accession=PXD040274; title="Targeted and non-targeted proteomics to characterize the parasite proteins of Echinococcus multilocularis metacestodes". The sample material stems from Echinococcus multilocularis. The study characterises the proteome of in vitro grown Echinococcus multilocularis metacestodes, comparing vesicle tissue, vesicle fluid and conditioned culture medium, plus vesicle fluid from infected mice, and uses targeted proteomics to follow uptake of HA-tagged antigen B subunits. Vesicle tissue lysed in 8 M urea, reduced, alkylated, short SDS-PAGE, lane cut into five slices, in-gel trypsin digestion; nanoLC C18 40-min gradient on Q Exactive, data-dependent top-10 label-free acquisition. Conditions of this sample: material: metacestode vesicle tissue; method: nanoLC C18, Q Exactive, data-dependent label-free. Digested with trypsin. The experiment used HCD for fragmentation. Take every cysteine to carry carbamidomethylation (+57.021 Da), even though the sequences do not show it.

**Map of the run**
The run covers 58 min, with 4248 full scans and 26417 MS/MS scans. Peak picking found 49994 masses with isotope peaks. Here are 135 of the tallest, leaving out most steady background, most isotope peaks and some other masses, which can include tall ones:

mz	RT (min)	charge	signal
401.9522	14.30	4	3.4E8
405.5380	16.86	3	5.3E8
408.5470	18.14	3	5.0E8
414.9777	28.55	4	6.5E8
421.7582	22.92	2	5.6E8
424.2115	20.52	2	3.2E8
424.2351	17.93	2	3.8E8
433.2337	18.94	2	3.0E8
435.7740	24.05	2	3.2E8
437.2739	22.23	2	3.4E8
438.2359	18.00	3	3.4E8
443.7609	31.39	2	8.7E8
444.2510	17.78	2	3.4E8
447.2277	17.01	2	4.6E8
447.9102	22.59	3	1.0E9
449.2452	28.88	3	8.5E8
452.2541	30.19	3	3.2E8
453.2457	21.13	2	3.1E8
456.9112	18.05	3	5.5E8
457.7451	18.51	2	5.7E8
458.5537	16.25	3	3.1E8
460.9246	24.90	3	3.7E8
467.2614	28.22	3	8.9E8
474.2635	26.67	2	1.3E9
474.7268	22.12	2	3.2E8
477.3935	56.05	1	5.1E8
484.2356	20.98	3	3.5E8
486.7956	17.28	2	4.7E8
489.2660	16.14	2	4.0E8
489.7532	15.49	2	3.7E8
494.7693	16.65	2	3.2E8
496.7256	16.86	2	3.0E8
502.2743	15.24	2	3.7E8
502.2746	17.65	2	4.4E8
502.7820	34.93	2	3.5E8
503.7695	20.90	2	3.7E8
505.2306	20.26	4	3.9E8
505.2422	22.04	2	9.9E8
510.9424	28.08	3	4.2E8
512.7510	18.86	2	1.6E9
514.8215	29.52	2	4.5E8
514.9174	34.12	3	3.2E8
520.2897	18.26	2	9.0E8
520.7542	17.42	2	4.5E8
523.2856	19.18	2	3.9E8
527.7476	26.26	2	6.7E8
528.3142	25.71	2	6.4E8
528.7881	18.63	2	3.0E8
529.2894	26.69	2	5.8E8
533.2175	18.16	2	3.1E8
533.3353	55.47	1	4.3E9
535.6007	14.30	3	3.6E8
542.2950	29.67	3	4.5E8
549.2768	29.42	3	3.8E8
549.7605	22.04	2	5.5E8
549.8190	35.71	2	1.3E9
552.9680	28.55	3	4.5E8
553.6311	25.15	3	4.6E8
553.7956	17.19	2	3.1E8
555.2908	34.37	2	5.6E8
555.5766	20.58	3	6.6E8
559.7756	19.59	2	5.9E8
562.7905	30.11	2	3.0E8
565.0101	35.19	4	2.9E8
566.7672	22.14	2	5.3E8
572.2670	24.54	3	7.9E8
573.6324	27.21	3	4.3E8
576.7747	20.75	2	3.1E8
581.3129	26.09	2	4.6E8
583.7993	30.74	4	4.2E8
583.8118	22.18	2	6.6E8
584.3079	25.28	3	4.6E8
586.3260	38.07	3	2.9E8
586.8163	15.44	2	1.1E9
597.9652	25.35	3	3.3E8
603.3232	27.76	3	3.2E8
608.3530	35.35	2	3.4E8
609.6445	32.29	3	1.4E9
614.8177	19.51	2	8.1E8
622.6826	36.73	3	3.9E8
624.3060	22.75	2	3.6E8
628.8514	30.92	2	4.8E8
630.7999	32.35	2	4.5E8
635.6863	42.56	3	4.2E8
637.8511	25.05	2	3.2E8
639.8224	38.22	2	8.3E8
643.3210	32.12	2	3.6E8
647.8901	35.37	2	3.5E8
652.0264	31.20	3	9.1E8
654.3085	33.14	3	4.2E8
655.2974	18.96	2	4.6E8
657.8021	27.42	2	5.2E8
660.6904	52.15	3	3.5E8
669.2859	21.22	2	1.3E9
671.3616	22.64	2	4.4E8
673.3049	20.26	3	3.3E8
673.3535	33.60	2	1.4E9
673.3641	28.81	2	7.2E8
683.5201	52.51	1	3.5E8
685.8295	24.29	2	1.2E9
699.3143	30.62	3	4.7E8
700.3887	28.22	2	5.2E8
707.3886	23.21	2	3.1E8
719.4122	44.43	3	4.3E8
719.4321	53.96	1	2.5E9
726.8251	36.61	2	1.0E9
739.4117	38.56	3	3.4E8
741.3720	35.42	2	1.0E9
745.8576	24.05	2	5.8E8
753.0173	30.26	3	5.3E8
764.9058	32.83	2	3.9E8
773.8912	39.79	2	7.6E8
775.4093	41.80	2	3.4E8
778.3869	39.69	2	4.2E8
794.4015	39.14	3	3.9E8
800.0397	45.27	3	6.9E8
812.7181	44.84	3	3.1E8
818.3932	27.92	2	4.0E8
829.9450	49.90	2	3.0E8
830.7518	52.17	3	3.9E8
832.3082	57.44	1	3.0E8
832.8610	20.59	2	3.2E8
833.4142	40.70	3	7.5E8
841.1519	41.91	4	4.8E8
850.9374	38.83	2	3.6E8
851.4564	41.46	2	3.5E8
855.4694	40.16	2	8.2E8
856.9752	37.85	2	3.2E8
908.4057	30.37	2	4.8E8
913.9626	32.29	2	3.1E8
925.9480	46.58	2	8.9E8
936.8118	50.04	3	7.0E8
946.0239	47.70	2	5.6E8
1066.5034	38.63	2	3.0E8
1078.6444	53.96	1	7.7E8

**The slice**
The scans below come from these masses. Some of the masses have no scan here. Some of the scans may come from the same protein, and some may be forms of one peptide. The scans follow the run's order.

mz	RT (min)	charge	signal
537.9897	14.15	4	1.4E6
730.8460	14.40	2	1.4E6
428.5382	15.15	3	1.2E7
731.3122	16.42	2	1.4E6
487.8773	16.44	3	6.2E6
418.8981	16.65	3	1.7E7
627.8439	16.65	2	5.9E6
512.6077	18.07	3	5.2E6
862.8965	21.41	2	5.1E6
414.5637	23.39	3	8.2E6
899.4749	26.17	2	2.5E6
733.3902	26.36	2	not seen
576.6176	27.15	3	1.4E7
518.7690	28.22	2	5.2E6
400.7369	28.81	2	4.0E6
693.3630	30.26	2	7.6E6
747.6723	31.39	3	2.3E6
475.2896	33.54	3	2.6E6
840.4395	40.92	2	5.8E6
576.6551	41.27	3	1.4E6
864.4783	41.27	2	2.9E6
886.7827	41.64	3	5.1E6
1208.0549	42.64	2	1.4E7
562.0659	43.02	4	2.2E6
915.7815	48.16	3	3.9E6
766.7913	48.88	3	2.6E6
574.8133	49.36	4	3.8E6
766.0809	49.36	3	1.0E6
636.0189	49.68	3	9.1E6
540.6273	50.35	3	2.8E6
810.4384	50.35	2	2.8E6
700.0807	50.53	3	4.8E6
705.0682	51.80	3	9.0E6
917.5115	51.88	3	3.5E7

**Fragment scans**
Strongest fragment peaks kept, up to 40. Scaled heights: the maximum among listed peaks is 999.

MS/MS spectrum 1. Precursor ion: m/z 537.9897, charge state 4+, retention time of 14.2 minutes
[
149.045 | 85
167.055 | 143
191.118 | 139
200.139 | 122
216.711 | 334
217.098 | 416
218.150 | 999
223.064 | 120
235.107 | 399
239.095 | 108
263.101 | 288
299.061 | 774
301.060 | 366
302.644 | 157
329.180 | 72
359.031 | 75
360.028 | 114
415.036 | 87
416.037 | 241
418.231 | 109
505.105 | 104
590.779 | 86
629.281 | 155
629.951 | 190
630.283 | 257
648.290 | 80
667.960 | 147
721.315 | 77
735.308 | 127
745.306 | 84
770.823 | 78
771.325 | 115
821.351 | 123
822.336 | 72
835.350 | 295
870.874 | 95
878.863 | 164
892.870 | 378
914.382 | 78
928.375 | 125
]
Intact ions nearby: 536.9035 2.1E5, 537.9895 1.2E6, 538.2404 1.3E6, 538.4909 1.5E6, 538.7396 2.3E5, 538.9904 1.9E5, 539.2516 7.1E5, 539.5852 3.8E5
Sequences that fit:
#1 FDSERQEAAHRDCEAEAK | fairly high
Protein: 2',3'-cyclic-nucleotide 3'-phosphodiesterase (EmuJ_001200600, A0A068XUL0)
Ions assigned: y2 (218.150); y4 (418.231); y7 (822.336); y11²⁺ (629.281); y17³⁺ (667.960); b2 (263.101); y2-H2O (200.139); y3-H2O (329.180); b15-H2O²⁺ (892.870); a2 (235.107)

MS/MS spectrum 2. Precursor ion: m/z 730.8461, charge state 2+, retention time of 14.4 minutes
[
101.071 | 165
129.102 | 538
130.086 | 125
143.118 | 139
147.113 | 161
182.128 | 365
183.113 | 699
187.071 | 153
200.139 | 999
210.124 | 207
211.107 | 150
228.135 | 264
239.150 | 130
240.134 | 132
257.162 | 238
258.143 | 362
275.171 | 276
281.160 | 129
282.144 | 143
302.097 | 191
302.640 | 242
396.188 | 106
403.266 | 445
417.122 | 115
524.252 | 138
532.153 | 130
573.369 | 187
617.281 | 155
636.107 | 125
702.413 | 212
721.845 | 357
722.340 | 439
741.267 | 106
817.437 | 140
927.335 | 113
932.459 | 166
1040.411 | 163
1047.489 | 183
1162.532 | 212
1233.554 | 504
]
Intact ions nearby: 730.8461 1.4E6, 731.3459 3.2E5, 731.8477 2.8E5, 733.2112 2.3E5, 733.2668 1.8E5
Sequences that fit:
#1 QVADDDDEGIKQK | high
Protein: 26S proteasome non ATPase regulatory subunit (EmuJ_000736900, A0A068Y5K8)
Ions assigned: y1 (147.113); y2 (275.171); y3 (403.266); y5 (573.369); y6 (702.413); y7 (817.437); y8 (932.459); y9 (1047.489); y9²⁺ (524.252); y10 (1162.532); y11 (1233.554); y11²⁺ (617.281); b2 (228.135); y1-H2O (129.102); y1-NH3 (130.086); y2-H2O (257.162); y2-NH3 (258.143); b2-H2O (210.124); b2-NH3 (211.107); b3-H2O (281.160); b3-NH3 (282.144); b4-H2O (396.188); b7-H2O (741.267); b9-H2O (927.335); b10-H2O (1040.411); a1 (101.071); a2 (200.139); precursor-H2O²⁺ (721.845); precursor-NH3²⁺ (722.340); AD internal (187.071); ADD internal (302.097); ADDD internal (417.122)

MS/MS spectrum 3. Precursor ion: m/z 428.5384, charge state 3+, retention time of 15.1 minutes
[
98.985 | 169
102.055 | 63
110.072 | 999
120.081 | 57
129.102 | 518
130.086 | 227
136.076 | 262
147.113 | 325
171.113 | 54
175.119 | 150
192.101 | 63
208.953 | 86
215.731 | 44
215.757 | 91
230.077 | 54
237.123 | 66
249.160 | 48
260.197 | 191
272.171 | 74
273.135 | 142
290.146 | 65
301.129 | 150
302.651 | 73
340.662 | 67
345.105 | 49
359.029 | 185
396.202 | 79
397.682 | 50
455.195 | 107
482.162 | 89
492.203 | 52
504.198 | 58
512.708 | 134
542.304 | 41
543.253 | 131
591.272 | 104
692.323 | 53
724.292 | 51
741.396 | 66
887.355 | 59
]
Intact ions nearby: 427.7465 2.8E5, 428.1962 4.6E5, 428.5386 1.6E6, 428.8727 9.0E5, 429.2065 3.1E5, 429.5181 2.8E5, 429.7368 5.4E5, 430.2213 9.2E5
Sequences that fit:
#1 HYLEHNDDIK | high
Protein: Echinoderm microtubule associated protein (EmuJ_000139600, A0A087VZK8)
Ions assigned: y1 (147.113); y2 (260.197); y5²⁺ (302.651); b2 (301.129); b4 (543.253); b5²⁺ (340.662); b6²⁺ (397.682); b7²⁺ (455.195); b8²⁺ (512.708); y1-H2O (129.102); y1-NH3 (130.086); b3-H2O (396.202); b8-NH3²⁺ (504.198); a2 (273.135); ND internal (230.077); NDD internal (345.105); HNDD internal (482.162); imm(E) (102.055); imm(H) (110.072); imm(Y) (136.076)

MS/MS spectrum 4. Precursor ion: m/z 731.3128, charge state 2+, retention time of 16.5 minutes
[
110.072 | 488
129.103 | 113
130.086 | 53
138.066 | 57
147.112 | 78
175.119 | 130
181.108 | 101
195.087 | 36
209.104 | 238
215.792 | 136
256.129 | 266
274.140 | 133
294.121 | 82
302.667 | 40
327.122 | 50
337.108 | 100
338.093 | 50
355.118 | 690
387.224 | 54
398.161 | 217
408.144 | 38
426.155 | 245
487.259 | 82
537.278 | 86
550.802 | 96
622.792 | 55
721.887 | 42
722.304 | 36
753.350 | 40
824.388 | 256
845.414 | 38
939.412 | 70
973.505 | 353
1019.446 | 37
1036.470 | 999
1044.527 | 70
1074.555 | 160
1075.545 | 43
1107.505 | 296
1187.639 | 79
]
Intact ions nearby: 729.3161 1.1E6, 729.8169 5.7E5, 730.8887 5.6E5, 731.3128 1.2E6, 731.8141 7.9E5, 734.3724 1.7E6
Sequences that fit:
#1 CGHAPDASEYAQR | high
Protein: 2',3'-cyclic-nucleotide 3'-phosphodiesterase (EmuJ_001200600, A0A068XUL0)
Ions assigned: y1 (175.119); y4 (537.278); y6 (753.350); y7 (824.388); y8 (939.412); y9 (1036.470); y10 (1107.505); y11²⁺ (622.792); b3 (355.118); b4 (426.155); y9-NH3 (1019.446); b3-H2O (337.108); b4-H2O (408.144); a3 (327.122); a4 (398.161); precursor-H2O²⁺ (722.304); HA-CO internal (181.108); GH internal (195.087); HA internal (209.104); imm(H) (110.072)

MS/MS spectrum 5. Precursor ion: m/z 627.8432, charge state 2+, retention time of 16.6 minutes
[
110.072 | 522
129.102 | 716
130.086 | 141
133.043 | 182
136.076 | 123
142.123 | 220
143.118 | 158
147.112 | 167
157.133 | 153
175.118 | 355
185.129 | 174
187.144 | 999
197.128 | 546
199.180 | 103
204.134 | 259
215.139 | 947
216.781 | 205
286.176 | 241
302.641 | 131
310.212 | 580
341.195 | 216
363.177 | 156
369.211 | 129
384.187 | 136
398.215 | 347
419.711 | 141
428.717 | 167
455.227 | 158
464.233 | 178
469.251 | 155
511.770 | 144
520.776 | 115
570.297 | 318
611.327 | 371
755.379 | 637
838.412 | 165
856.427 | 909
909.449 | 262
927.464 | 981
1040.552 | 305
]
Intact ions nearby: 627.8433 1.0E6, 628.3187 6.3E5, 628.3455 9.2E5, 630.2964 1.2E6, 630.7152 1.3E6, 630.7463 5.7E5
Sequences that fit:
#1 ITIATGQTAGHGK | high
Protein: Echinoderm microtubule associated protein (EmuJ_000139600, A0A087VZK8)
Ions assigned: y1 (147.112); y2 (204.134); y3 (341.195); y4 (398.215); y5 (469.251); y6 (570.297); y8 (755.379); y9 (856.427); y9²⁺ (428.717); y10 (927.464); y10²⁺ (464.233); y11 (1040.552); y11²⁺ (520.776); b2 (215.139); y1-H2O (129.102); y1-NH3 (130.086); y9-H2O (838.412); y9-H2O²⁺ (419.711); y10-H2O (909.449); y10-H2O²⁺ (455.227); y11-H2O²⁺ (511.770); b2-H2O (197.128); b3-H2O (310.212); a2 (187.144); IA-CO internal (157.133); IA internal (185.129); TIA internal (286.176); imm(H) (110.072)

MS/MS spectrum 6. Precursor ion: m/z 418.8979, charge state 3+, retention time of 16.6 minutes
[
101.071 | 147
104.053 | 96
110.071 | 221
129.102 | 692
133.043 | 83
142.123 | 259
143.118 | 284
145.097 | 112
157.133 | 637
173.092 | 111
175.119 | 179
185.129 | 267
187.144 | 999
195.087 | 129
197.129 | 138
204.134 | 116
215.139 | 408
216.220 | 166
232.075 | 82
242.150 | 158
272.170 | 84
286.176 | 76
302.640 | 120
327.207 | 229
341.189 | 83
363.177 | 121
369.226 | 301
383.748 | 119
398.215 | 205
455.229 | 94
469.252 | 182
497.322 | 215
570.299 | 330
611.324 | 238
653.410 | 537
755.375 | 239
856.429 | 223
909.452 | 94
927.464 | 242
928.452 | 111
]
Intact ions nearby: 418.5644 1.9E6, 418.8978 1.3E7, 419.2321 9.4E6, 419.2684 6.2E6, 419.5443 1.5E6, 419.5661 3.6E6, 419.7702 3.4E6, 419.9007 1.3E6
The same neutral mass as scan 5, at another charge and at about the same time. The peaks in common include that scan's y2, y3, y4, y5, y6, y8, y9 and y10.
Sequences that fit:
#1 ITIATGQTAGHGK | high
Protein: Echinoderm microtubule associated protein (EmuJ_000139600, A0A087VZK8)
Ions assigned: y2 (204.134); y3 (341.189); y4 (398.215); y5 (469.252); y6 (570.299); y8 (755.375); y9 (856.429); y10 (927.464); b2 (215.139); y1-H2O (129.102); y10-H2O (909.452); y10-H2O²⁺ (455.229); b2-H2O (197.129); a2 (187.144); TIA internal (286.176); imm(Q) (101.071); imm(H) (110.071)
Probably co-isolated: AIGVKPPR (2+, m/z 419.27): y1 (175.119); b2 (185.129); b3 (242.150); y2 (272.170); y3 (369.226); y4 (497.322); y6 (653.410)

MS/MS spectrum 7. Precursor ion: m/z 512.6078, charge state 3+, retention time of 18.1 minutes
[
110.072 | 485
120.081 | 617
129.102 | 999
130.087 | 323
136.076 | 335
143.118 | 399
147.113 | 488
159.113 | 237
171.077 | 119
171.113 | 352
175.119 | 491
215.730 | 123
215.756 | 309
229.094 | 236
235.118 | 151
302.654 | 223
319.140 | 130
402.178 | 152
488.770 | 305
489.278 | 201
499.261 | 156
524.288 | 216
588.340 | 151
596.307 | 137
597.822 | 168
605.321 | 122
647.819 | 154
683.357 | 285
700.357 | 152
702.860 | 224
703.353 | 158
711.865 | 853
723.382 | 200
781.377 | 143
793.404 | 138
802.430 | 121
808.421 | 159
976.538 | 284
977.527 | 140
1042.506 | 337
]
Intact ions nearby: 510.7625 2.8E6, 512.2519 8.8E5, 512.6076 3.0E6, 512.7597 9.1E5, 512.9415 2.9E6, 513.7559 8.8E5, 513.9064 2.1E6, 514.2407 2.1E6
Sequences that fit:
#1 LGGNFAPRPSTGPHK | high
Protein: 40S ribosomal protein S4 (A0A068Y6Z3)
Ions assigned: y1 (147.113); y7 (723.382); y9 (976.538); y9²⁺ (488.770); y10²⁺ (524.288); y11²⁺ (597.822); y13²⁺ (683.357); y14²⁺ (711.865); b2 (171.113); b10²⁺ (499.261); y1-H2O (129.102); y1-NH3 (130.087); y14-H2O²⁺ (702.860); y14-NH3²⁺ (703.353); a2 (143.118); GGN internal (229.094); PH internal (235.118); GNF internal (319.140); imm(H) (110.072); imm(F) (120.081)

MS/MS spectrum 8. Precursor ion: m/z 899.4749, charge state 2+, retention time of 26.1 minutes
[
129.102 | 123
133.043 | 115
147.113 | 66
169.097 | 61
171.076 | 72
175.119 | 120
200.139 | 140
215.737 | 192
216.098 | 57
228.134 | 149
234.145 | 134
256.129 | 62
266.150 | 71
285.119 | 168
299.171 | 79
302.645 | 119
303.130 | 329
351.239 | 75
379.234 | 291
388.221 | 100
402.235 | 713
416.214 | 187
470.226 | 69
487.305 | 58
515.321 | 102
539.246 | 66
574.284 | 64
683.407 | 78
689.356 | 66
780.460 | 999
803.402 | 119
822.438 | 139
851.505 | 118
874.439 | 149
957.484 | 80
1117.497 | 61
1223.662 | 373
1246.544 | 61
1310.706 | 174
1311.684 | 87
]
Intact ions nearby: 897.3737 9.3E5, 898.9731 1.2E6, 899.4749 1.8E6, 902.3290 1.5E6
Sequences that fit:
#1 STNLASPSSTAPPALPASK with an M+1 precursor | high
Protein: Echinoderm microtubule associated protein (EmuJ_000139600, A0A087VZK8)
Ions assigned: y1 (147.113); y2 (234.145); y4 (402.235); y5 (515.321); y7 (683.407); y8 (780.460); y9 (851.505); y13 (1223.662); y14 (1310.706); b3 (303.130); b4 (416.214); b6 (574.284); y1-H2O (129.102); b2-H2O (171.076); b3-H2O (285.119); b5-NH3 (470.226); a4 (388.221); AP internal (169.097); NL-CO internal (200.139); TN internal (216.098); NL internal (228.134); ASP internal (256.129); APP internal (266.150); NLA internal (299.171); PPAL internal (379.234)

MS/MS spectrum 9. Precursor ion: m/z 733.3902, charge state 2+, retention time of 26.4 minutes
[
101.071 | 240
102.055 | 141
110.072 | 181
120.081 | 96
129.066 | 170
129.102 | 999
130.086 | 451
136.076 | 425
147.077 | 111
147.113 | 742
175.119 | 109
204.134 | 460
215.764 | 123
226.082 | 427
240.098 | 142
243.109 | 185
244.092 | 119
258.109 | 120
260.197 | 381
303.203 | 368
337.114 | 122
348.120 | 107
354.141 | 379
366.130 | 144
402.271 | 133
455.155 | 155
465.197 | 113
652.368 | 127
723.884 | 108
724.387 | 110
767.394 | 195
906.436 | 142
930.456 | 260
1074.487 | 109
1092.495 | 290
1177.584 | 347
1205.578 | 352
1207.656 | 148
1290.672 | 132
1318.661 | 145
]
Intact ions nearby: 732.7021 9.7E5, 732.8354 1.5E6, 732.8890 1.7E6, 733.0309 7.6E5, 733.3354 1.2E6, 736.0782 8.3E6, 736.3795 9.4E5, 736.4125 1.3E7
Sequences that fit:
#1 EQTYLRDEGILK with an M+1 precursor | fairly high
Protein: Echinoderm microtubule associated protein (EmuJ_000139600, A0A087VZK8)
Ions assigned: y1 (147.113); y2 (260.197); y10 (1207.656); b2 (258.109); b7 (906.436); b9 (1092.495); b10 (1205.578); b11 (1318.661); y1-H2O (129.102); y1-NH3 (130.086); b2-H2O (240.098); b9-H2O (1074.487); a1 (102.055); a10 (1177.584); a11 (1290.672); precursor-H2O²⁺ (723.884); imm(Q) (101.071); imm(Y) (136.076); precursor-H2O²⁺+i (724.387)

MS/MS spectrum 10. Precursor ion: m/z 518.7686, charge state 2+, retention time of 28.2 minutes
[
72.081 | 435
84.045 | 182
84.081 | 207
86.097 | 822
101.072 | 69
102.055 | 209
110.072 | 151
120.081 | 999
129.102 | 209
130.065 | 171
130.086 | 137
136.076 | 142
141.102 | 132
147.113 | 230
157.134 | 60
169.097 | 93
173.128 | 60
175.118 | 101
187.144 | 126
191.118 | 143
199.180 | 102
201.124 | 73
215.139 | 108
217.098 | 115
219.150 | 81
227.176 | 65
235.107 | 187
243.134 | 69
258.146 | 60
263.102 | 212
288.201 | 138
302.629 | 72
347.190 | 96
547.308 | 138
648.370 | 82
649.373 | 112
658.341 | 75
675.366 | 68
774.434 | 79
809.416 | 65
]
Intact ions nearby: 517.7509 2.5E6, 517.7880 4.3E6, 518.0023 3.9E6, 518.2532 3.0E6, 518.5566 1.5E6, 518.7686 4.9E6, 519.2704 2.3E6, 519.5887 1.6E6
Sequences that fit:
#1 FDVQSLAEK | high
Protein: 2',3'-cyclic-nucleotide 3'-phosphodiesterase (EmuJ_001200600, A0A068XUL0)
Ions assigned: y1 (147.113); y3 (347.190); y5 (547.308); y6 (675.366); y7 (774.434); b2 (263.102); y1-H2O (129.102); y1-NH3 (130.086); y2-H2O (258.146); y6-NH3 (658.341); a2 (235.107); SL-CO internal (173.128); SL internal (201.124); imm(V) (72.081); imm(E-H2O) (84.045); imm(K-NH3) (84.081); imm(L/I) (86.097); imm(Q) (101.072); imm(E) (102.055); imm(F) (120.081)

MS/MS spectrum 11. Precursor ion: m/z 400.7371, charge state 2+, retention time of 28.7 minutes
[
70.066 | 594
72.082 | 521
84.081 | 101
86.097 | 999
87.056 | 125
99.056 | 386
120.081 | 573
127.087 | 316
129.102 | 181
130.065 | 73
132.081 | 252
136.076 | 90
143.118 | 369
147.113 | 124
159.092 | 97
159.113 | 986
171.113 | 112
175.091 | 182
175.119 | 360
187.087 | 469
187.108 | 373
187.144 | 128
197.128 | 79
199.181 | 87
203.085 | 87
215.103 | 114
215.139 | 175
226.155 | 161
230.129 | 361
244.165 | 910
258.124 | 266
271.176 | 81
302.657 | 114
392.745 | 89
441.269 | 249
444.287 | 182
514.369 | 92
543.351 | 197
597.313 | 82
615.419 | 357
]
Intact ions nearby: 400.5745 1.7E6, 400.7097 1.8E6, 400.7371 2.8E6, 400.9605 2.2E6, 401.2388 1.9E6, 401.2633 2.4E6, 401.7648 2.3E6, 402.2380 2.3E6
Sequences that fit:
#1 AWVSLPK | high
Protein: 40S ribosomal protein S4 (A0A068Y6Z3)
Ions assigned: y1 (147.113); y2 (244.165); y4 (444.287); y5 (543.351); b2 (258.124); y1-H2O (129.102); y2-H2O (226.155); a2 (230.129); imm(P) (70.066); imm(V) (72.082); imm(K-NH3) (84.081); imm(L/I) (86.097); imm(W) (159.092)

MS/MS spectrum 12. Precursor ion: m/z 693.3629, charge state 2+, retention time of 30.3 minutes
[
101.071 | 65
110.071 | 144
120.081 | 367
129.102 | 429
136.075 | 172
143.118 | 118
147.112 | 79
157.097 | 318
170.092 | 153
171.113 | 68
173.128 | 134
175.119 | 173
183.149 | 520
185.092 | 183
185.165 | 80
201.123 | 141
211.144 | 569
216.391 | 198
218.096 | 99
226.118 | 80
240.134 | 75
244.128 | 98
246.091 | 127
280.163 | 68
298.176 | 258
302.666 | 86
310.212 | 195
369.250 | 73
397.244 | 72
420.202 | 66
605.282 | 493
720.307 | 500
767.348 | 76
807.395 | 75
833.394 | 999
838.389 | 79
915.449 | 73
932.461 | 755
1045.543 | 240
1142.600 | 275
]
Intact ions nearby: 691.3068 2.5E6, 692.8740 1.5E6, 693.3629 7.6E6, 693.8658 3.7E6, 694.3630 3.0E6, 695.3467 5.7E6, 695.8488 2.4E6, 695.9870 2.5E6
Sequences that fit:
#1 GVSPLVIDNANMR | high
Protein: 2',3'-cyclic-nucleotide 3'-phosphodiesterase (EmuJ_001200600, A0A068XUL0)
Ions assigned: y1 (175.119); y3 (420.202); y5 (605.282); y6 (720.307); y7 (833.394); y8 (932.461); y9 (1045.543); y10 (1142.600); b2 (157.097); b3 (244.128); b3-H2O (226.118); a2 (129.102); PL-CO internal (183.149); SP internal (185.092); PL internal (211.144); NM-CO internal (218.096); NM internal (246.091); SPL-H2O internal (280.163); SPL internal (298.176); PLV internal (310.212); VSPL internal (397.244)

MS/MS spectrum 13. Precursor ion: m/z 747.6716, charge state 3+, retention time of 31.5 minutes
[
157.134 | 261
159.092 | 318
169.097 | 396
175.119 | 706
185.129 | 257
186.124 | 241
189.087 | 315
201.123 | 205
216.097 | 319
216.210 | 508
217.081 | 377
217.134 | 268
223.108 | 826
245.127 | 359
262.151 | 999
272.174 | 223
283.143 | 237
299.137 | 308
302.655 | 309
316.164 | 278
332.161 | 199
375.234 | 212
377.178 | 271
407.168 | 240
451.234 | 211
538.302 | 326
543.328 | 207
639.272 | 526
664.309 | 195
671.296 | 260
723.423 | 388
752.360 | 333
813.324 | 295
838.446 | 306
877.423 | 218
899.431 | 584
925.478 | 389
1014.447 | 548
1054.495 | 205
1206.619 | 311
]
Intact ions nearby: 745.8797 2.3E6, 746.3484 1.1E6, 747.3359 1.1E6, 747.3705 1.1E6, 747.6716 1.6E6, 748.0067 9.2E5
Sequences that fit:
#1 SYGGHSSHVTNVDFLFDDSR with an M+1 precursor | fairly high
Protein: Echinoderm microtubule associated protein (EmuJ_000139600, A0A087VZK8)
Ions assigned: y1 (175.119); y2 (262.151); y3 (377.178); y5 (639.272); y6 (752.360); y7 (899.431); y8 (1014.447); b8 (813.324); b8²⁺ (407.168); b13²⁺ (671.296); y2-NH3 (245.127); a2 (223.108); VT internal (201.123); TN internal (216.097)

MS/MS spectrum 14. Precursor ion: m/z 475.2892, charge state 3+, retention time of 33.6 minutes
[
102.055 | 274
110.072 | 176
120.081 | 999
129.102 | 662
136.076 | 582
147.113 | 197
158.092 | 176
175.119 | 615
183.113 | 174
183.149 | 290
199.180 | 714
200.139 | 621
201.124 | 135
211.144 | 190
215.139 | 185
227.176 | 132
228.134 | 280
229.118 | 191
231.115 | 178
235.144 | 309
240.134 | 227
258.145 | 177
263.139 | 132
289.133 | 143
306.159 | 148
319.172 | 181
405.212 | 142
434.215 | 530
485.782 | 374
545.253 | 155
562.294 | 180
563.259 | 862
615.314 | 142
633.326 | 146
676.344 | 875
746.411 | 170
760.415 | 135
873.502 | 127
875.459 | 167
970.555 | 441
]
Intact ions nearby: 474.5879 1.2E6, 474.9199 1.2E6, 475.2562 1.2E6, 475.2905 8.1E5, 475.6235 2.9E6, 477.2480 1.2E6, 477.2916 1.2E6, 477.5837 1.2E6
Sequences that fit:
#1 LINLPLENIEKK | fairly high
Protein: 26S proteasome non ATPase regulatory subunit (EmuJ_000736900, A0A068Y5K8)
Ions assigned: y1 (147.113); y6 (760.415); y7 (873.502); y8 (970.555); y8²⁺ (485.782); b2 (227.176); y1-H2O (129.102); a2 (199.180); imm(E) (102.055)
Probably co-isolated: EKVEFILEQMR (3+, m/z 474.59): y1 (175.119); b2 (258.145); y2 (306.159); y3 (434.215); y4 (563.259); b5 (633.326); y5 (676.344); b6 (746.411)

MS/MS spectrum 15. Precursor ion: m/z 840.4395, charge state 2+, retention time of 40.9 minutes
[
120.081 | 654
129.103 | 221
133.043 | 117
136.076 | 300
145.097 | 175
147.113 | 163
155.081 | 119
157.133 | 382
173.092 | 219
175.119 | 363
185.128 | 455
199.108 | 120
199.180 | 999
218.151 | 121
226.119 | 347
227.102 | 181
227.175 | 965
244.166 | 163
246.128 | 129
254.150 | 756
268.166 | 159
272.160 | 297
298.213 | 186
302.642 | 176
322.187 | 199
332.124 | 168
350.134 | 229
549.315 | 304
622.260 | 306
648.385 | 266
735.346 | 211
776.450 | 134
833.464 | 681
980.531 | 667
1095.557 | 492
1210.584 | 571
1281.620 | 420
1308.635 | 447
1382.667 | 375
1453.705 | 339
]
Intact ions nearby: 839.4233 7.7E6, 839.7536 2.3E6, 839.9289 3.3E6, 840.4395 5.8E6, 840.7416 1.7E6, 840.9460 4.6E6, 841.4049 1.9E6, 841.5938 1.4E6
Sequences that fit:
#1 LLATADDFGQVNLFR | high
Protein: Echinoderm microtubule associated protein (EmuJ_000139600, A0A087VZK8)
Ions assigned: y1 (175.119); y2 (322.187); y4 (549.315); y5 (648.385); y7 (833.464); y8 (980.531); y9 (1095.557); y10 (1210.584); y11 (1281.620); y12 (1382.667); y13 (1453.705); b2 (227.175); b3 (298.213); a2 (199.180); AT-CO internal (145.097); AT-H2O internal (155.081); LA-CO internal (157.133); AT internal (173.092); LA internal (185.128); imm(F) (120.081)

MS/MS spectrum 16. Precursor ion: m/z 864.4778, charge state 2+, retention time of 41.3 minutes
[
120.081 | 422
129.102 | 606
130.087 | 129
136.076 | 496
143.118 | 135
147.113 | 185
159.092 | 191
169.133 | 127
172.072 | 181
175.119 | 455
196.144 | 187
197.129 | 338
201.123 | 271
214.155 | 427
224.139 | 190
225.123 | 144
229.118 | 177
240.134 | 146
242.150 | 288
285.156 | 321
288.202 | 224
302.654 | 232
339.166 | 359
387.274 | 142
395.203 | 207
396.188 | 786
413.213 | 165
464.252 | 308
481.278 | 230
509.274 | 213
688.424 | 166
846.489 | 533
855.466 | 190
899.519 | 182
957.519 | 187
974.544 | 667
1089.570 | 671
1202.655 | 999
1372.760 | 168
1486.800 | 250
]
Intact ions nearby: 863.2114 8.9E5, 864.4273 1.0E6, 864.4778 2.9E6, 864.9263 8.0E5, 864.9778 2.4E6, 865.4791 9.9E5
Sequences that fit:
#1 QLNGILDQGTGMLVLR | high
Protein: 26S proteasome non ATPase regulatory subunit (EmuJ_000736900, A0A068Y5K8)
Ions assigned: y1 (175.119); y2 (288.202); y3 (387.274); y8 (846.489); y9 (974.544); y10 (1089.570); y11 (1202.655); y13 (1372.760); y14 (1486.800); b2 (242.150); b4 (413.213); y9-NH3 (957.519); b2-H2O (224.139); b2-NH3 (225.123); b3-NH3 (339.166); b4-H2O (395.203); b4-NH3 (396.188); b5-NH3 (509.274); a2 (214.155); precursor-H2O²⁺ (855.466); NG internal (172.072); LD-CO internal (201.123); LD internal (229.118); LNG internal (285.156)

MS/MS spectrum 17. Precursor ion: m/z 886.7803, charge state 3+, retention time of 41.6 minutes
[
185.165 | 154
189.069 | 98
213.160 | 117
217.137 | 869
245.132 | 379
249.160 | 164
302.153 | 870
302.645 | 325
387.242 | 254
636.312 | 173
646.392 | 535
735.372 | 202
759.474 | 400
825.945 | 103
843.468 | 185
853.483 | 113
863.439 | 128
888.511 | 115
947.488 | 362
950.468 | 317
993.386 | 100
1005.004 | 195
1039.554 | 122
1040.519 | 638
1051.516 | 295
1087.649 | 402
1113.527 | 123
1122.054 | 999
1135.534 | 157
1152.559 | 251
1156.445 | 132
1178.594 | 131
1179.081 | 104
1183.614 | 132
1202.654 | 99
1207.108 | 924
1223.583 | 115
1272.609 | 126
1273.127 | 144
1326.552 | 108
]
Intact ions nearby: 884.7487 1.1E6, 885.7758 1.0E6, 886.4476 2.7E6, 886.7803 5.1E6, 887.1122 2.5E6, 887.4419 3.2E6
Sequences that fit:
#1 LMGLYADNERYEDSLQLGSTLLR with an M+1 precursor | high
Protein: 26S proteasome non ATPase regulatory subunit (EmuJ_000736900, A0A068Y5K8)
Ions assigned: y6 (646.392); y7 (759.474); y10 (1087.649); y14²⁺ (825.945); y16²⁺ (947.488); y17²⁺ (1005.004); y18²⁺ (1040.519); y19²⁺ (1122.054); y20²⁺ (1178.594); y21²⁺ (1207.108); b2 (245.132); b3 (302.153); y19-NH3²⁺ (1113.527); a2 (217.137); MG internal (189.069)

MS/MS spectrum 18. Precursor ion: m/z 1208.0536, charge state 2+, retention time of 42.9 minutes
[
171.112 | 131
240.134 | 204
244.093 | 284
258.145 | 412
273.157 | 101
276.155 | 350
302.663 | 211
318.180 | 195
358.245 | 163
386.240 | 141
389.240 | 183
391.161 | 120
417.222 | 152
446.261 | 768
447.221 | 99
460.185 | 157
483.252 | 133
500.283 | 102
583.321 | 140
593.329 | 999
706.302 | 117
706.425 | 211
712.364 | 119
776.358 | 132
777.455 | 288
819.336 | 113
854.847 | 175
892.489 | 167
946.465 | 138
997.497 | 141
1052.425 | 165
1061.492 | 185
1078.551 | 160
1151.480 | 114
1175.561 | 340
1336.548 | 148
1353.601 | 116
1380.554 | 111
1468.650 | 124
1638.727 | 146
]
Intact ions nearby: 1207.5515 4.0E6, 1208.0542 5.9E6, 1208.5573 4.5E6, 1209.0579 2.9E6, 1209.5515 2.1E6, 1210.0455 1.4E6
Sequences that fit: unknown
Some peaks fit a peptide that may have been co-isolated: KGSINM[Oxidation]EGLDCDWDAIFGLEK (2+, m/z 1207.55): b3 (273.157); y2 (276.155); b4 (386.240); y3 (389.240); y4 (446.261); b5 (500.283); y5 (593.329); b7 (776.358); y7 (777.455); b9 (946.465); b10 (1061.492); y9 (1078.551); b12 (1336.548); y12 (1468.650)

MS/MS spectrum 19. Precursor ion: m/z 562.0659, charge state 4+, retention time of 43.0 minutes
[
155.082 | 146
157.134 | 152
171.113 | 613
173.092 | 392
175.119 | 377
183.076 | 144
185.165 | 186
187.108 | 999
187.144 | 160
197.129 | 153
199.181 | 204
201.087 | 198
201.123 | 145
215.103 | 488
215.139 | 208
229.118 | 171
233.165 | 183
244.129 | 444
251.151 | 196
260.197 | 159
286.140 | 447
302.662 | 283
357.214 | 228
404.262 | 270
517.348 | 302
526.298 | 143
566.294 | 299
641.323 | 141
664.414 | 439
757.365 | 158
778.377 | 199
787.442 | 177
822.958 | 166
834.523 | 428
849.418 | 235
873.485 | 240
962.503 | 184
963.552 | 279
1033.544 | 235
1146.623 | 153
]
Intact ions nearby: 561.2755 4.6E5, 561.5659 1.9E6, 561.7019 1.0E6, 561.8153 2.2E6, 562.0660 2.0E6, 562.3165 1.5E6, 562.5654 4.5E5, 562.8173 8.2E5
Sequences that fit:
#1 EALLGSIHTFNVEGLFITKR | fairly high
Protein: 2',3'-cyclic-nucleotide 3'-phosphodiesterase (EmuJ_001200600, A0A068XUL0)
Ions assigned: y1 (175.119); y3 (404.262); y4 (517.348); y5 (664.414); y7 (834.523); y8 (963.552); b2 (201.087); b2-H2O (183.076); a2 (173.092); VEG internal (286.140)

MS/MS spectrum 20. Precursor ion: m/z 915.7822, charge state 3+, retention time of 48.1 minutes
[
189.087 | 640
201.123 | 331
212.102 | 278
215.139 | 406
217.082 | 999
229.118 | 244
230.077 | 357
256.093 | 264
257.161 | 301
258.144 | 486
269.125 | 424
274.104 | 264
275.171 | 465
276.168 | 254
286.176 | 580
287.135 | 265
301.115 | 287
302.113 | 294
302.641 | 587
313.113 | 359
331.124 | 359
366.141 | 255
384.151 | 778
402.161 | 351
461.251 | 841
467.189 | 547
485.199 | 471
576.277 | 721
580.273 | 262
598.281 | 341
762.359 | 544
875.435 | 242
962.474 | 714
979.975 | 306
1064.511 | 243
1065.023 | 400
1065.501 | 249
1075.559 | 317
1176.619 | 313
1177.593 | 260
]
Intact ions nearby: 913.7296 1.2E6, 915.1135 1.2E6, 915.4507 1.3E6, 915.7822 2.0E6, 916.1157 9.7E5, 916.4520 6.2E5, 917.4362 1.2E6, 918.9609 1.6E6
Sequences that fit:
#1 TDGGATLAVIDEATDHTISLWDWQK with an M+2 precursor | high
Protein: Echinoderm microtubule associated protein (EmuJ_000139600, A0A087VZK8)
Ions assigned: y2 (275.171); y3 (461.251); y4 (576.277); y5 (762.359); y6 (875.435); y7 (962.474); y8 (1075.559); y18²⁺ (1064.511); b2 (217.082); b3 (274.104); b4 (331.124); b5 (402.161); y2-H2O (257.161); y2-NH3 (258.144); b3-H2O (256.093); b4-H2O (313.113); b5-H2O (384.151); b6-H2O (485.199); b7-H2O (598.281); a2 (189.087); IS internal (201.123); TL internal (215.139); ID internal (229.118); DGG internal (230.077); ATL internal (286.176); GGAT internal (287.135); DGGA internal (301.115); WD internal (302.113)

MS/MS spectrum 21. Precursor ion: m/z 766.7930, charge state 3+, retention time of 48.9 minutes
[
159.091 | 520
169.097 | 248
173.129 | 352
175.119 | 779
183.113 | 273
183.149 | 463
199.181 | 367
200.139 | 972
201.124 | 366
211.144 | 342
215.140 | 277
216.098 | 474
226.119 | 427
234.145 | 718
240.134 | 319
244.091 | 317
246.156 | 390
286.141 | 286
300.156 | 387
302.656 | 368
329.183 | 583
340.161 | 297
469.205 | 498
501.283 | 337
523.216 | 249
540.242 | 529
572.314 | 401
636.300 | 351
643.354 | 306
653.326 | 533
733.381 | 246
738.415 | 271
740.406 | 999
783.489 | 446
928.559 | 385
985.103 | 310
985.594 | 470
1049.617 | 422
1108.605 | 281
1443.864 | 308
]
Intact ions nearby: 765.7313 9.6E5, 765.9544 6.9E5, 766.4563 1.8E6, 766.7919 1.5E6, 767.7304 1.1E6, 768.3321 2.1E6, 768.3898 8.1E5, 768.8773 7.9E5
Sequences that fit:
#1 AKELADLILLTRPFLQQISK with an M+1 precursor | fairly high
Protein: 26S proteasome non ATPase regulatory subunit (EmuJ_000736900, A0A068Y5K8)
Ions assigned: y2 (234.145); y12 (1443.864); y16²⁺ (928.559); y17²⁺ (985.103); y18²⁺ (1049.617); b2 (200.139); b3 (329.183); b2-NH3 (183.113); LAD internal (300.156)

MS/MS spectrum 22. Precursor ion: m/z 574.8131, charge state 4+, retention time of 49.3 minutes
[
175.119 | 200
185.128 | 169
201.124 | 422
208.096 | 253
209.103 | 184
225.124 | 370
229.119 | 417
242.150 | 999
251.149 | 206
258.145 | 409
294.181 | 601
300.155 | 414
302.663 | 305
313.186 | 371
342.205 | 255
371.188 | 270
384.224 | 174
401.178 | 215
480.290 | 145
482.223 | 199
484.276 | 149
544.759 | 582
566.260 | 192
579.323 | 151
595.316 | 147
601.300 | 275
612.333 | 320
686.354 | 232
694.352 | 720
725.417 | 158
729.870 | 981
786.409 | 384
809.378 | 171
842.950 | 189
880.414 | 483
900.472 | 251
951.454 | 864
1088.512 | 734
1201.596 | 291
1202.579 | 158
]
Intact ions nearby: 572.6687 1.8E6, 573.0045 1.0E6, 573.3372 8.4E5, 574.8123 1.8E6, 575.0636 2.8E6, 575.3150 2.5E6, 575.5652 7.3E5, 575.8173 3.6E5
Sequences that fit:
#1 LQAALDLLSGILHAADERDFK | high
Protein: 26S proteasome non ATPase regulatory subunit (EmuJ_000736900, A0A068Y5K8)
Ions assigned: y2 (294.181); y5 (694.352); y6 (809.378); y7 (880.414); y8 (951.454); y9 (1088.512); y9²⁺ (544.759); y10 (1201.596); y10²⁺ (601.300); y12²⁺ (686.354); y13²⁺ (729.870); y14²⁺ (786.409); y15²⁺ (842.950); y16²⁺ (900.472); b2 (242.150); b3 (313.186); b4 (384.224); b6 (612.333); b7 (725.417); b2-NH3 (225.124); AL internal (185.128); LS internal (201.124); HA internal (209.103); LD internal (229.119); LH internal (251.149); LSG internal (258.145); ALD internal (300.155); LDL internal (342.205); DER internal (401.178)

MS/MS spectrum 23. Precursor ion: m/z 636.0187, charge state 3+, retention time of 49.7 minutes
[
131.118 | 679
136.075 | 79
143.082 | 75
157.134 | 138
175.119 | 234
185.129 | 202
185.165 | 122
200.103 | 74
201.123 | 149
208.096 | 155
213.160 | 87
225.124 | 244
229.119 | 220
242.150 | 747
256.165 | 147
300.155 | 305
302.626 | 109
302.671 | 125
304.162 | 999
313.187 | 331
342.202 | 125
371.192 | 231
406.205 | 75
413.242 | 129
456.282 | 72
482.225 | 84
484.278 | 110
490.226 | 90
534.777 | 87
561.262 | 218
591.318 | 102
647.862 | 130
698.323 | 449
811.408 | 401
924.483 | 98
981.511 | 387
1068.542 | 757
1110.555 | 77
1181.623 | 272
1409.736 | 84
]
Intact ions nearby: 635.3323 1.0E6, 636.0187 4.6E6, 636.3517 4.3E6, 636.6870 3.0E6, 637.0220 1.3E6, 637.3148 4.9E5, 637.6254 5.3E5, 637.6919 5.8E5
Compared with scan 22, the neutral mass is about 390.19 Da lighter. Recurring here: that scan's b2 and b3. Moved by the same mass: that scan's y5 to 304.162 (y2 here), y7 to 490.226 (y4 here), y8 to 561.262 (y5 here), y9 to 698.323 (y6 here), y10 to 811.408 (y7 here).
Sequences that fit:
#1 LQAALDLLSGILHAADER | high
Protein: 26S proteasome non ATPase regulatory subunit (EmuJ_000736900, A0A068Y5K8)
Ions assigned: y1 (175.119); y2 (304.162); y4 (490.226); y5 (561.262); y6 (698.323); y7 (811.408); y7²⁺ (406.205); y8 (924.483); y9 (981.511); y10 (1068.542); y10²⁺ (534.777); y11 (1181.623); y11²⁺ (591.318); y12²⁺ (647.862); y13 (1409.736); b2 (242.150); b3 (313.187); b2-NH3 (225.124); AA internal (143.082); AL-CO internal (157.134); AL internal (185.129); QA internal (200.103); LS internal (201.123); LD internal (229.119); AAL internal (256.165); ALD internal (300.155); LDL internal (342.202); AALD internal (371.192); ALDL internal (413.242)

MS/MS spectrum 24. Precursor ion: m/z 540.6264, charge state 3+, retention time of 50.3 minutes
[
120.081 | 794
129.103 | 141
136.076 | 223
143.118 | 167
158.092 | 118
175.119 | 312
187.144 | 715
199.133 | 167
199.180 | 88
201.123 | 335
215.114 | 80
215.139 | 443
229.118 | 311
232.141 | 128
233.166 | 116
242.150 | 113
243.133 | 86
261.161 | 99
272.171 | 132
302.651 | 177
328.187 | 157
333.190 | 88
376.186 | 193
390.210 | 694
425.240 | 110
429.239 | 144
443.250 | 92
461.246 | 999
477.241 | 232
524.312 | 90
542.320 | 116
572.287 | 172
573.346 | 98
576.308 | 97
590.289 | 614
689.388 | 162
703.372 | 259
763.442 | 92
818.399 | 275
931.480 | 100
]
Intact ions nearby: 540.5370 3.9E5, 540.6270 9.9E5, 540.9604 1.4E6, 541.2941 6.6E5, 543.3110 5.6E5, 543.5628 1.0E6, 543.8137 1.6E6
Sequences that fit:
#1 TLVDLFLDLEAGTGR | high
Protein: 26S proteasome non ATPase regulatory subunit (EmuJ_000736900, A0A068Y5K8)
Ions assigned: y1 (175.119); y2 (232.141); y3 (333.190); y4 (390.210); y5 (461.246); y6 (590.289); y7 (703.372); y8 (818.399); y9 (931.480); b2 (215.139); b4 (429.239); b5 (542.320); b6 (689.388); y1-NH3 (158.092); y2-NH3 (215.114); b5-H2O (524.312); a2 (187.144); DL-CO internal (201.123); DL internal (229.118); LF-CO internal (233.166); LE internal (243.133); LF internal (261.161); LVD internal (328.187); DLF internal (376.186); imm(F) (120.081)

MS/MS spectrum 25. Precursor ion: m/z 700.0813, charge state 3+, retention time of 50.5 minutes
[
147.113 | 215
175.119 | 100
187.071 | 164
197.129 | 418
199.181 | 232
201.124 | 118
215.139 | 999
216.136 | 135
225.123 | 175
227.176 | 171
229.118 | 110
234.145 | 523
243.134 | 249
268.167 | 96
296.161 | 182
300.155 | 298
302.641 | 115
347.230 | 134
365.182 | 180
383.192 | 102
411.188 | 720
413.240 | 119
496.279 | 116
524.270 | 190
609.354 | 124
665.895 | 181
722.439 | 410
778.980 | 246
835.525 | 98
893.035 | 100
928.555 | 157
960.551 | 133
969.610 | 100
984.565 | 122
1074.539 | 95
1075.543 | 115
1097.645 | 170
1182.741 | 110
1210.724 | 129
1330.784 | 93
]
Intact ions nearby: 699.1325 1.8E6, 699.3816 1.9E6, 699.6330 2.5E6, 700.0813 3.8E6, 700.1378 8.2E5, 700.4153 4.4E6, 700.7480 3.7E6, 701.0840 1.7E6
Sequences that fit:
#1 ELADLILLTRPFLQQISK | high
Protein: 26S proteasome non ATPase regulatory subunit (EmuJ_000736900, A0A068Y5K8)
Ions assigned: y1 (147.113); y2 (234.145); y3 (347.230); y8 (960.551); y10²⁺ (609.354); y11 (1330.784); y11²⁺ (665.895); y12²⁺ (722.439); y13²⁺ (778.980); y14²⁺ (835.525); y15²⁺ (893.035); y16²⁺ (928.555); b2 (243.134); y2-H2O (216.136); b2-H2O (225.123); b3-H2O (296.161); b4-H2O (411.188); b5-H2O (524.270); a2 (215.139); AD internal (187.071); LI-CO internal (199.181); IS internal (201.124); LI internal (227.176); DL internal (229.118); LAD internal (300.155); LADL internal (413.240)

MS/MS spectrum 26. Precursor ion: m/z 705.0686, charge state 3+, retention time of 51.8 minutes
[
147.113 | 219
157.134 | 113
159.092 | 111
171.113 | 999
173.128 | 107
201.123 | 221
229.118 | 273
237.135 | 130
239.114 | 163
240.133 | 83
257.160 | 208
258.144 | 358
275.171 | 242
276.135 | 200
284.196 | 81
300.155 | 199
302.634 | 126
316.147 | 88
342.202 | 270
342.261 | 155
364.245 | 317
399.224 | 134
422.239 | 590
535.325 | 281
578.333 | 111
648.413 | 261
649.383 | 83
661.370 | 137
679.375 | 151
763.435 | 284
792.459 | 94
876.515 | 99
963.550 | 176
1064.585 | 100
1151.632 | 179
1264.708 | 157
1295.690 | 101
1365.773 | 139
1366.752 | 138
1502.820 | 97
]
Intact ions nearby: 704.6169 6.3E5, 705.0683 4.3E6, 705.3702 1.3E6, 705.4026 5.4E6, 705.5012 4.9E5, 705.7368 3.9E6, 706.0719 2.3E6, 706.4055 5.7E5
Sequences that fit:
#1 VALDIVHTLSTSLDLLFQK | high
Protein: 26S proteasome non ATPase regulatory subunit (EmuJ_000736900, A0A068Y5K8)
Ions assigned: y1 (147.113); y2 (275.171); y3 (422.239); y4 (535.325); y5 (648.413); y6 (763.435); y7 (876.515); y8 (963.550); y10 (1151.632); y11 (1264.708); y12 (1365.773); y13 (1502.820); b2 (171.113); b3 (284.196); b4 (399.224); y2-H2O (257.160); y2-NH3 (258.144); LS-CO internal (173.128); LS internal (201.123); LD internal (229.118); VH internal (237.135); HT internal (239.114); FQ internal (276.135); ALD internal (300.155); LDI internal (342.202)

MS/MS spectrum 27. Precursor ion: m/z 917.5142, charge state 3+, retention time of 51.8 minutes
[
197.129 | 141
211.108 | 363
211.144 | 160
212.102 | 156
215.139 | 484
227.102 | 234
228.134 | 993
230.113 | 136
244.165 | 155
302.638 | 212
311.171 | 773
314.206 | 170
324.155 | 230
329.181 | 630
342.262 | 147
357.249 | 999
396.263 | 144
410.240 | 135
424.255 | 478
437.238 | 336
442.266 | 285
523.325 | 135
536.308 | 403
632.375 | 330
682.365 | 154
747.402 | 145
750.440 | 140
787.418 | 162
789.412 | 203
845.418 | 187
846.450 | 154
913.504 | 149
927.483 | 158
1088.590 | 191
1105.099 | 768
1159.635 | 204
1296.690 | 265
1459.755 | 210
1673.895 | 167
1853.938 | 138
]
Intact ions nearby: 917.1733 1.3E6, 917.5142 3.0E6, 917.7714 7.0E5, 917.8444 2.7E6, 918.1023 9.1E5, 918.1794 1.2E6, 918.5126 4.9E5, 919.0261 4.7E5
Sequences that fit: not identified

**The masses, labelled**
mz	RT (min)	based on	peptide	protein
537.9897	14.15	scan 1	FDSERQEAAHRDCEAEAK	2',3'-cyclic-nucleotide 3'-phosphodiesterase (A0A068XUL0)
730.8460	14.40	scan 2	QVADDDDEGIKQK	26S proteasome non ATPase regulatory subunit (A0A068Y5K8)
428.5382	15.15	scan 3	HYLEHNDDIK	Echinoderm microtubule associated protein (A0A087VZK8)
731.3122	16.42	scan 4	CGHAPDASEYAQR	2',3'-cyclic-nucleotide 3'-phosphodiesterase (A0A068XUL0)
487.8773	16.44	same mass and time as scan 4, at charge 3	CGHAPDASEYAQR	2',3'-cyclic-nucleotide 3'-phosphodiesterase (A0A068XUL0)
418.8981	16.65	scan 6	ITIATGQTAGHGK	Echinoderm microtubule associated protein (A0A087VZK8)
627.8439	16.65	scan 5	ITIATGQTAGHGK	Echinoderm microtubule associated protein (A0A087VZK8)
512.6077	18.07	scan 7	LGGNFAPRPSTGPHK	40S ribosomal protein S4 (A0A068Y6Z3)
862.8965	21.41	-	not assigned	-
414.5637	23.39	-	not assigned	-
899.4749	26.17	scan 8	STNLASPSSTAPPALPASK with an M+1 precursor	Echinoderm microtubule associated protein (A0A087VZK8)
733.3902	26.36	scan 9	EQTYLRDEGILK with an M+1 precursor	Echinoderm microtubule associated protein (A0A087VZK8)
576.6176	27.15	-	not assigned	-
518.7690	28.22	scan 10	FDVQSLAEK	2',3'-cyclic-nucleotide 3'-phosphodiesterase (A0A068XUL0)
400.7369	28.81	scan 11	AWVSLPK	40S ribosomal protein S4 (A0A068Y6Z3)
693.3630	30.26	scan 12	GVSPLVIDNANMR	2',3'-cyclic-nucleotide 3'-phosphodiesterase (A0A068XUL0)
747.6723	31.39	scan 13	SYGGHSSHVTNVDFLFDDSR with an M+1 precursor	Echinoderm microtubule associated protein (A0A087VZK8)
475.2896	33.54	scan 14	LINLPLENIEKK	26S proteasome non ATPase regulatory subunit (A0A068Y5K8)
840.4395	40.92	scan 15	LLATADDFGQVNLFR	Echinoderm microtubule associated protein (A0A087VZK8)
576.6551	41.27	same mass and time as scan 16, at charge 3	QLNGILDQGTGMLVLR	26S proteasome non ATPase regulatory subunit (A0A068Y5K8)
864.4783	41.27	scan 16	QLNGILDQGTGMLVLR	26S proteasome non ATPase regulatory subunit (A0A068Y5K8)
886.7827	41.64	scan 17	LMGLYADNERYEDSLQLGSTLLR with an M+1 precursor	26S proteasome non ATPase regulatory subunit (A0A068Y5K8)
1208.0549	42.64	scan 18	not assigned	-
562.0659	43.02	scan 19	EALLGSIHTFNVEGLFITKR	2',3'-cyclic-nucleotide 3'-phosphodiesterase (A0A068XUL0)
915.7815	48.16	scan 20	TDGGATLAVIDEATDHTISLWDWQK with an M+2 precursor	Echinoderm microtubule associated protein (A0A087VZK8)
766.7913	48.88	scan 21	AKELADLILLTRPFLQQISK with an M+1 precursor	26S proteasome non ATPase regulatory subunit (A0A068Y5K8)
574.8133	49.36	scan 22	LQAALDLLSGILHAADERDFK	26S proteasome non ATPase regulatory subunit (A0A068Y5K8)
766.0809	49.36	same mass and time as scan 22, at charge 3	LQAALDLLSGILHAADERDFK	26S proteasome non ATPase regulatory subunit (A0A068Y5K8)
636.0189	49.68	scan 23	LQAALDLLSGILHAADER	26S proteasome non ATPase regulatory subunit (A0A068Y5K8)
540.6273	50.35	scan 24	TLVDLFLDLEAGTGR	26S proteasome non ATPase regulatory subunit (A0A068Y5K8)
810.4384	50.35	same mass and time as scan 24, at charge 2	TLVDLFLDLEAGTGR	26S proteasome non ATPase regulatory subunit (A0A068Y5K8)
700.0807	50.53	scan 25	ELADLILLTRPFLQQISK	26S proteasome non ATPase regulatory subunit (A0A068Y5K8)
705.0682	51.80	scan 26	VALDIVHTLSTSLDLLFQK	26S proteasome non ATPase regulatory subunit (A0A068Y5K8)
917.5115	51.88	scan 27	not assigned	-

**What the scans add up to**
- Scans 1, 4, 10, 12 and 19: 5 peptides of 2',3'-cyclic-nucleotide 3'-phosphodiesterase (EmuJ_001200600, A0A068XUL0). These scans cover residues 122-139, 145-157, 186-194, 325-337 and 342-361 of its 480 residues.
- Scans 2, 14, 16, 17, 21, 22, 23, 24, 25 and 26: 10 peptides of 26S proteasome non ATPase regulatory subunit (EmuJ_000736900, A0A068Y5K8). These scans cover residues 31-43, 60-79, 88-102, 130-152, 203-223, 350-361, 370-385 and 396-414 of its 419 residues.
- Scans 3, 5, 6, 8, 9, 13, 15 and 20: 7 peptides of Echinoderm microtubule associated protein (EmuJ_000139600, A0A087VZK8). These scans cover residues 117-135, 157-168, 246-255, 264-276, 314-338, 648-662 and 674-693 of its 711 residues.
- Scans 7 and 11: 2 peptides of 40S ribosomal protein S4 (A0A068Y6Z3). These scans cover residues 24-38 and 235-241 of its 264 residues.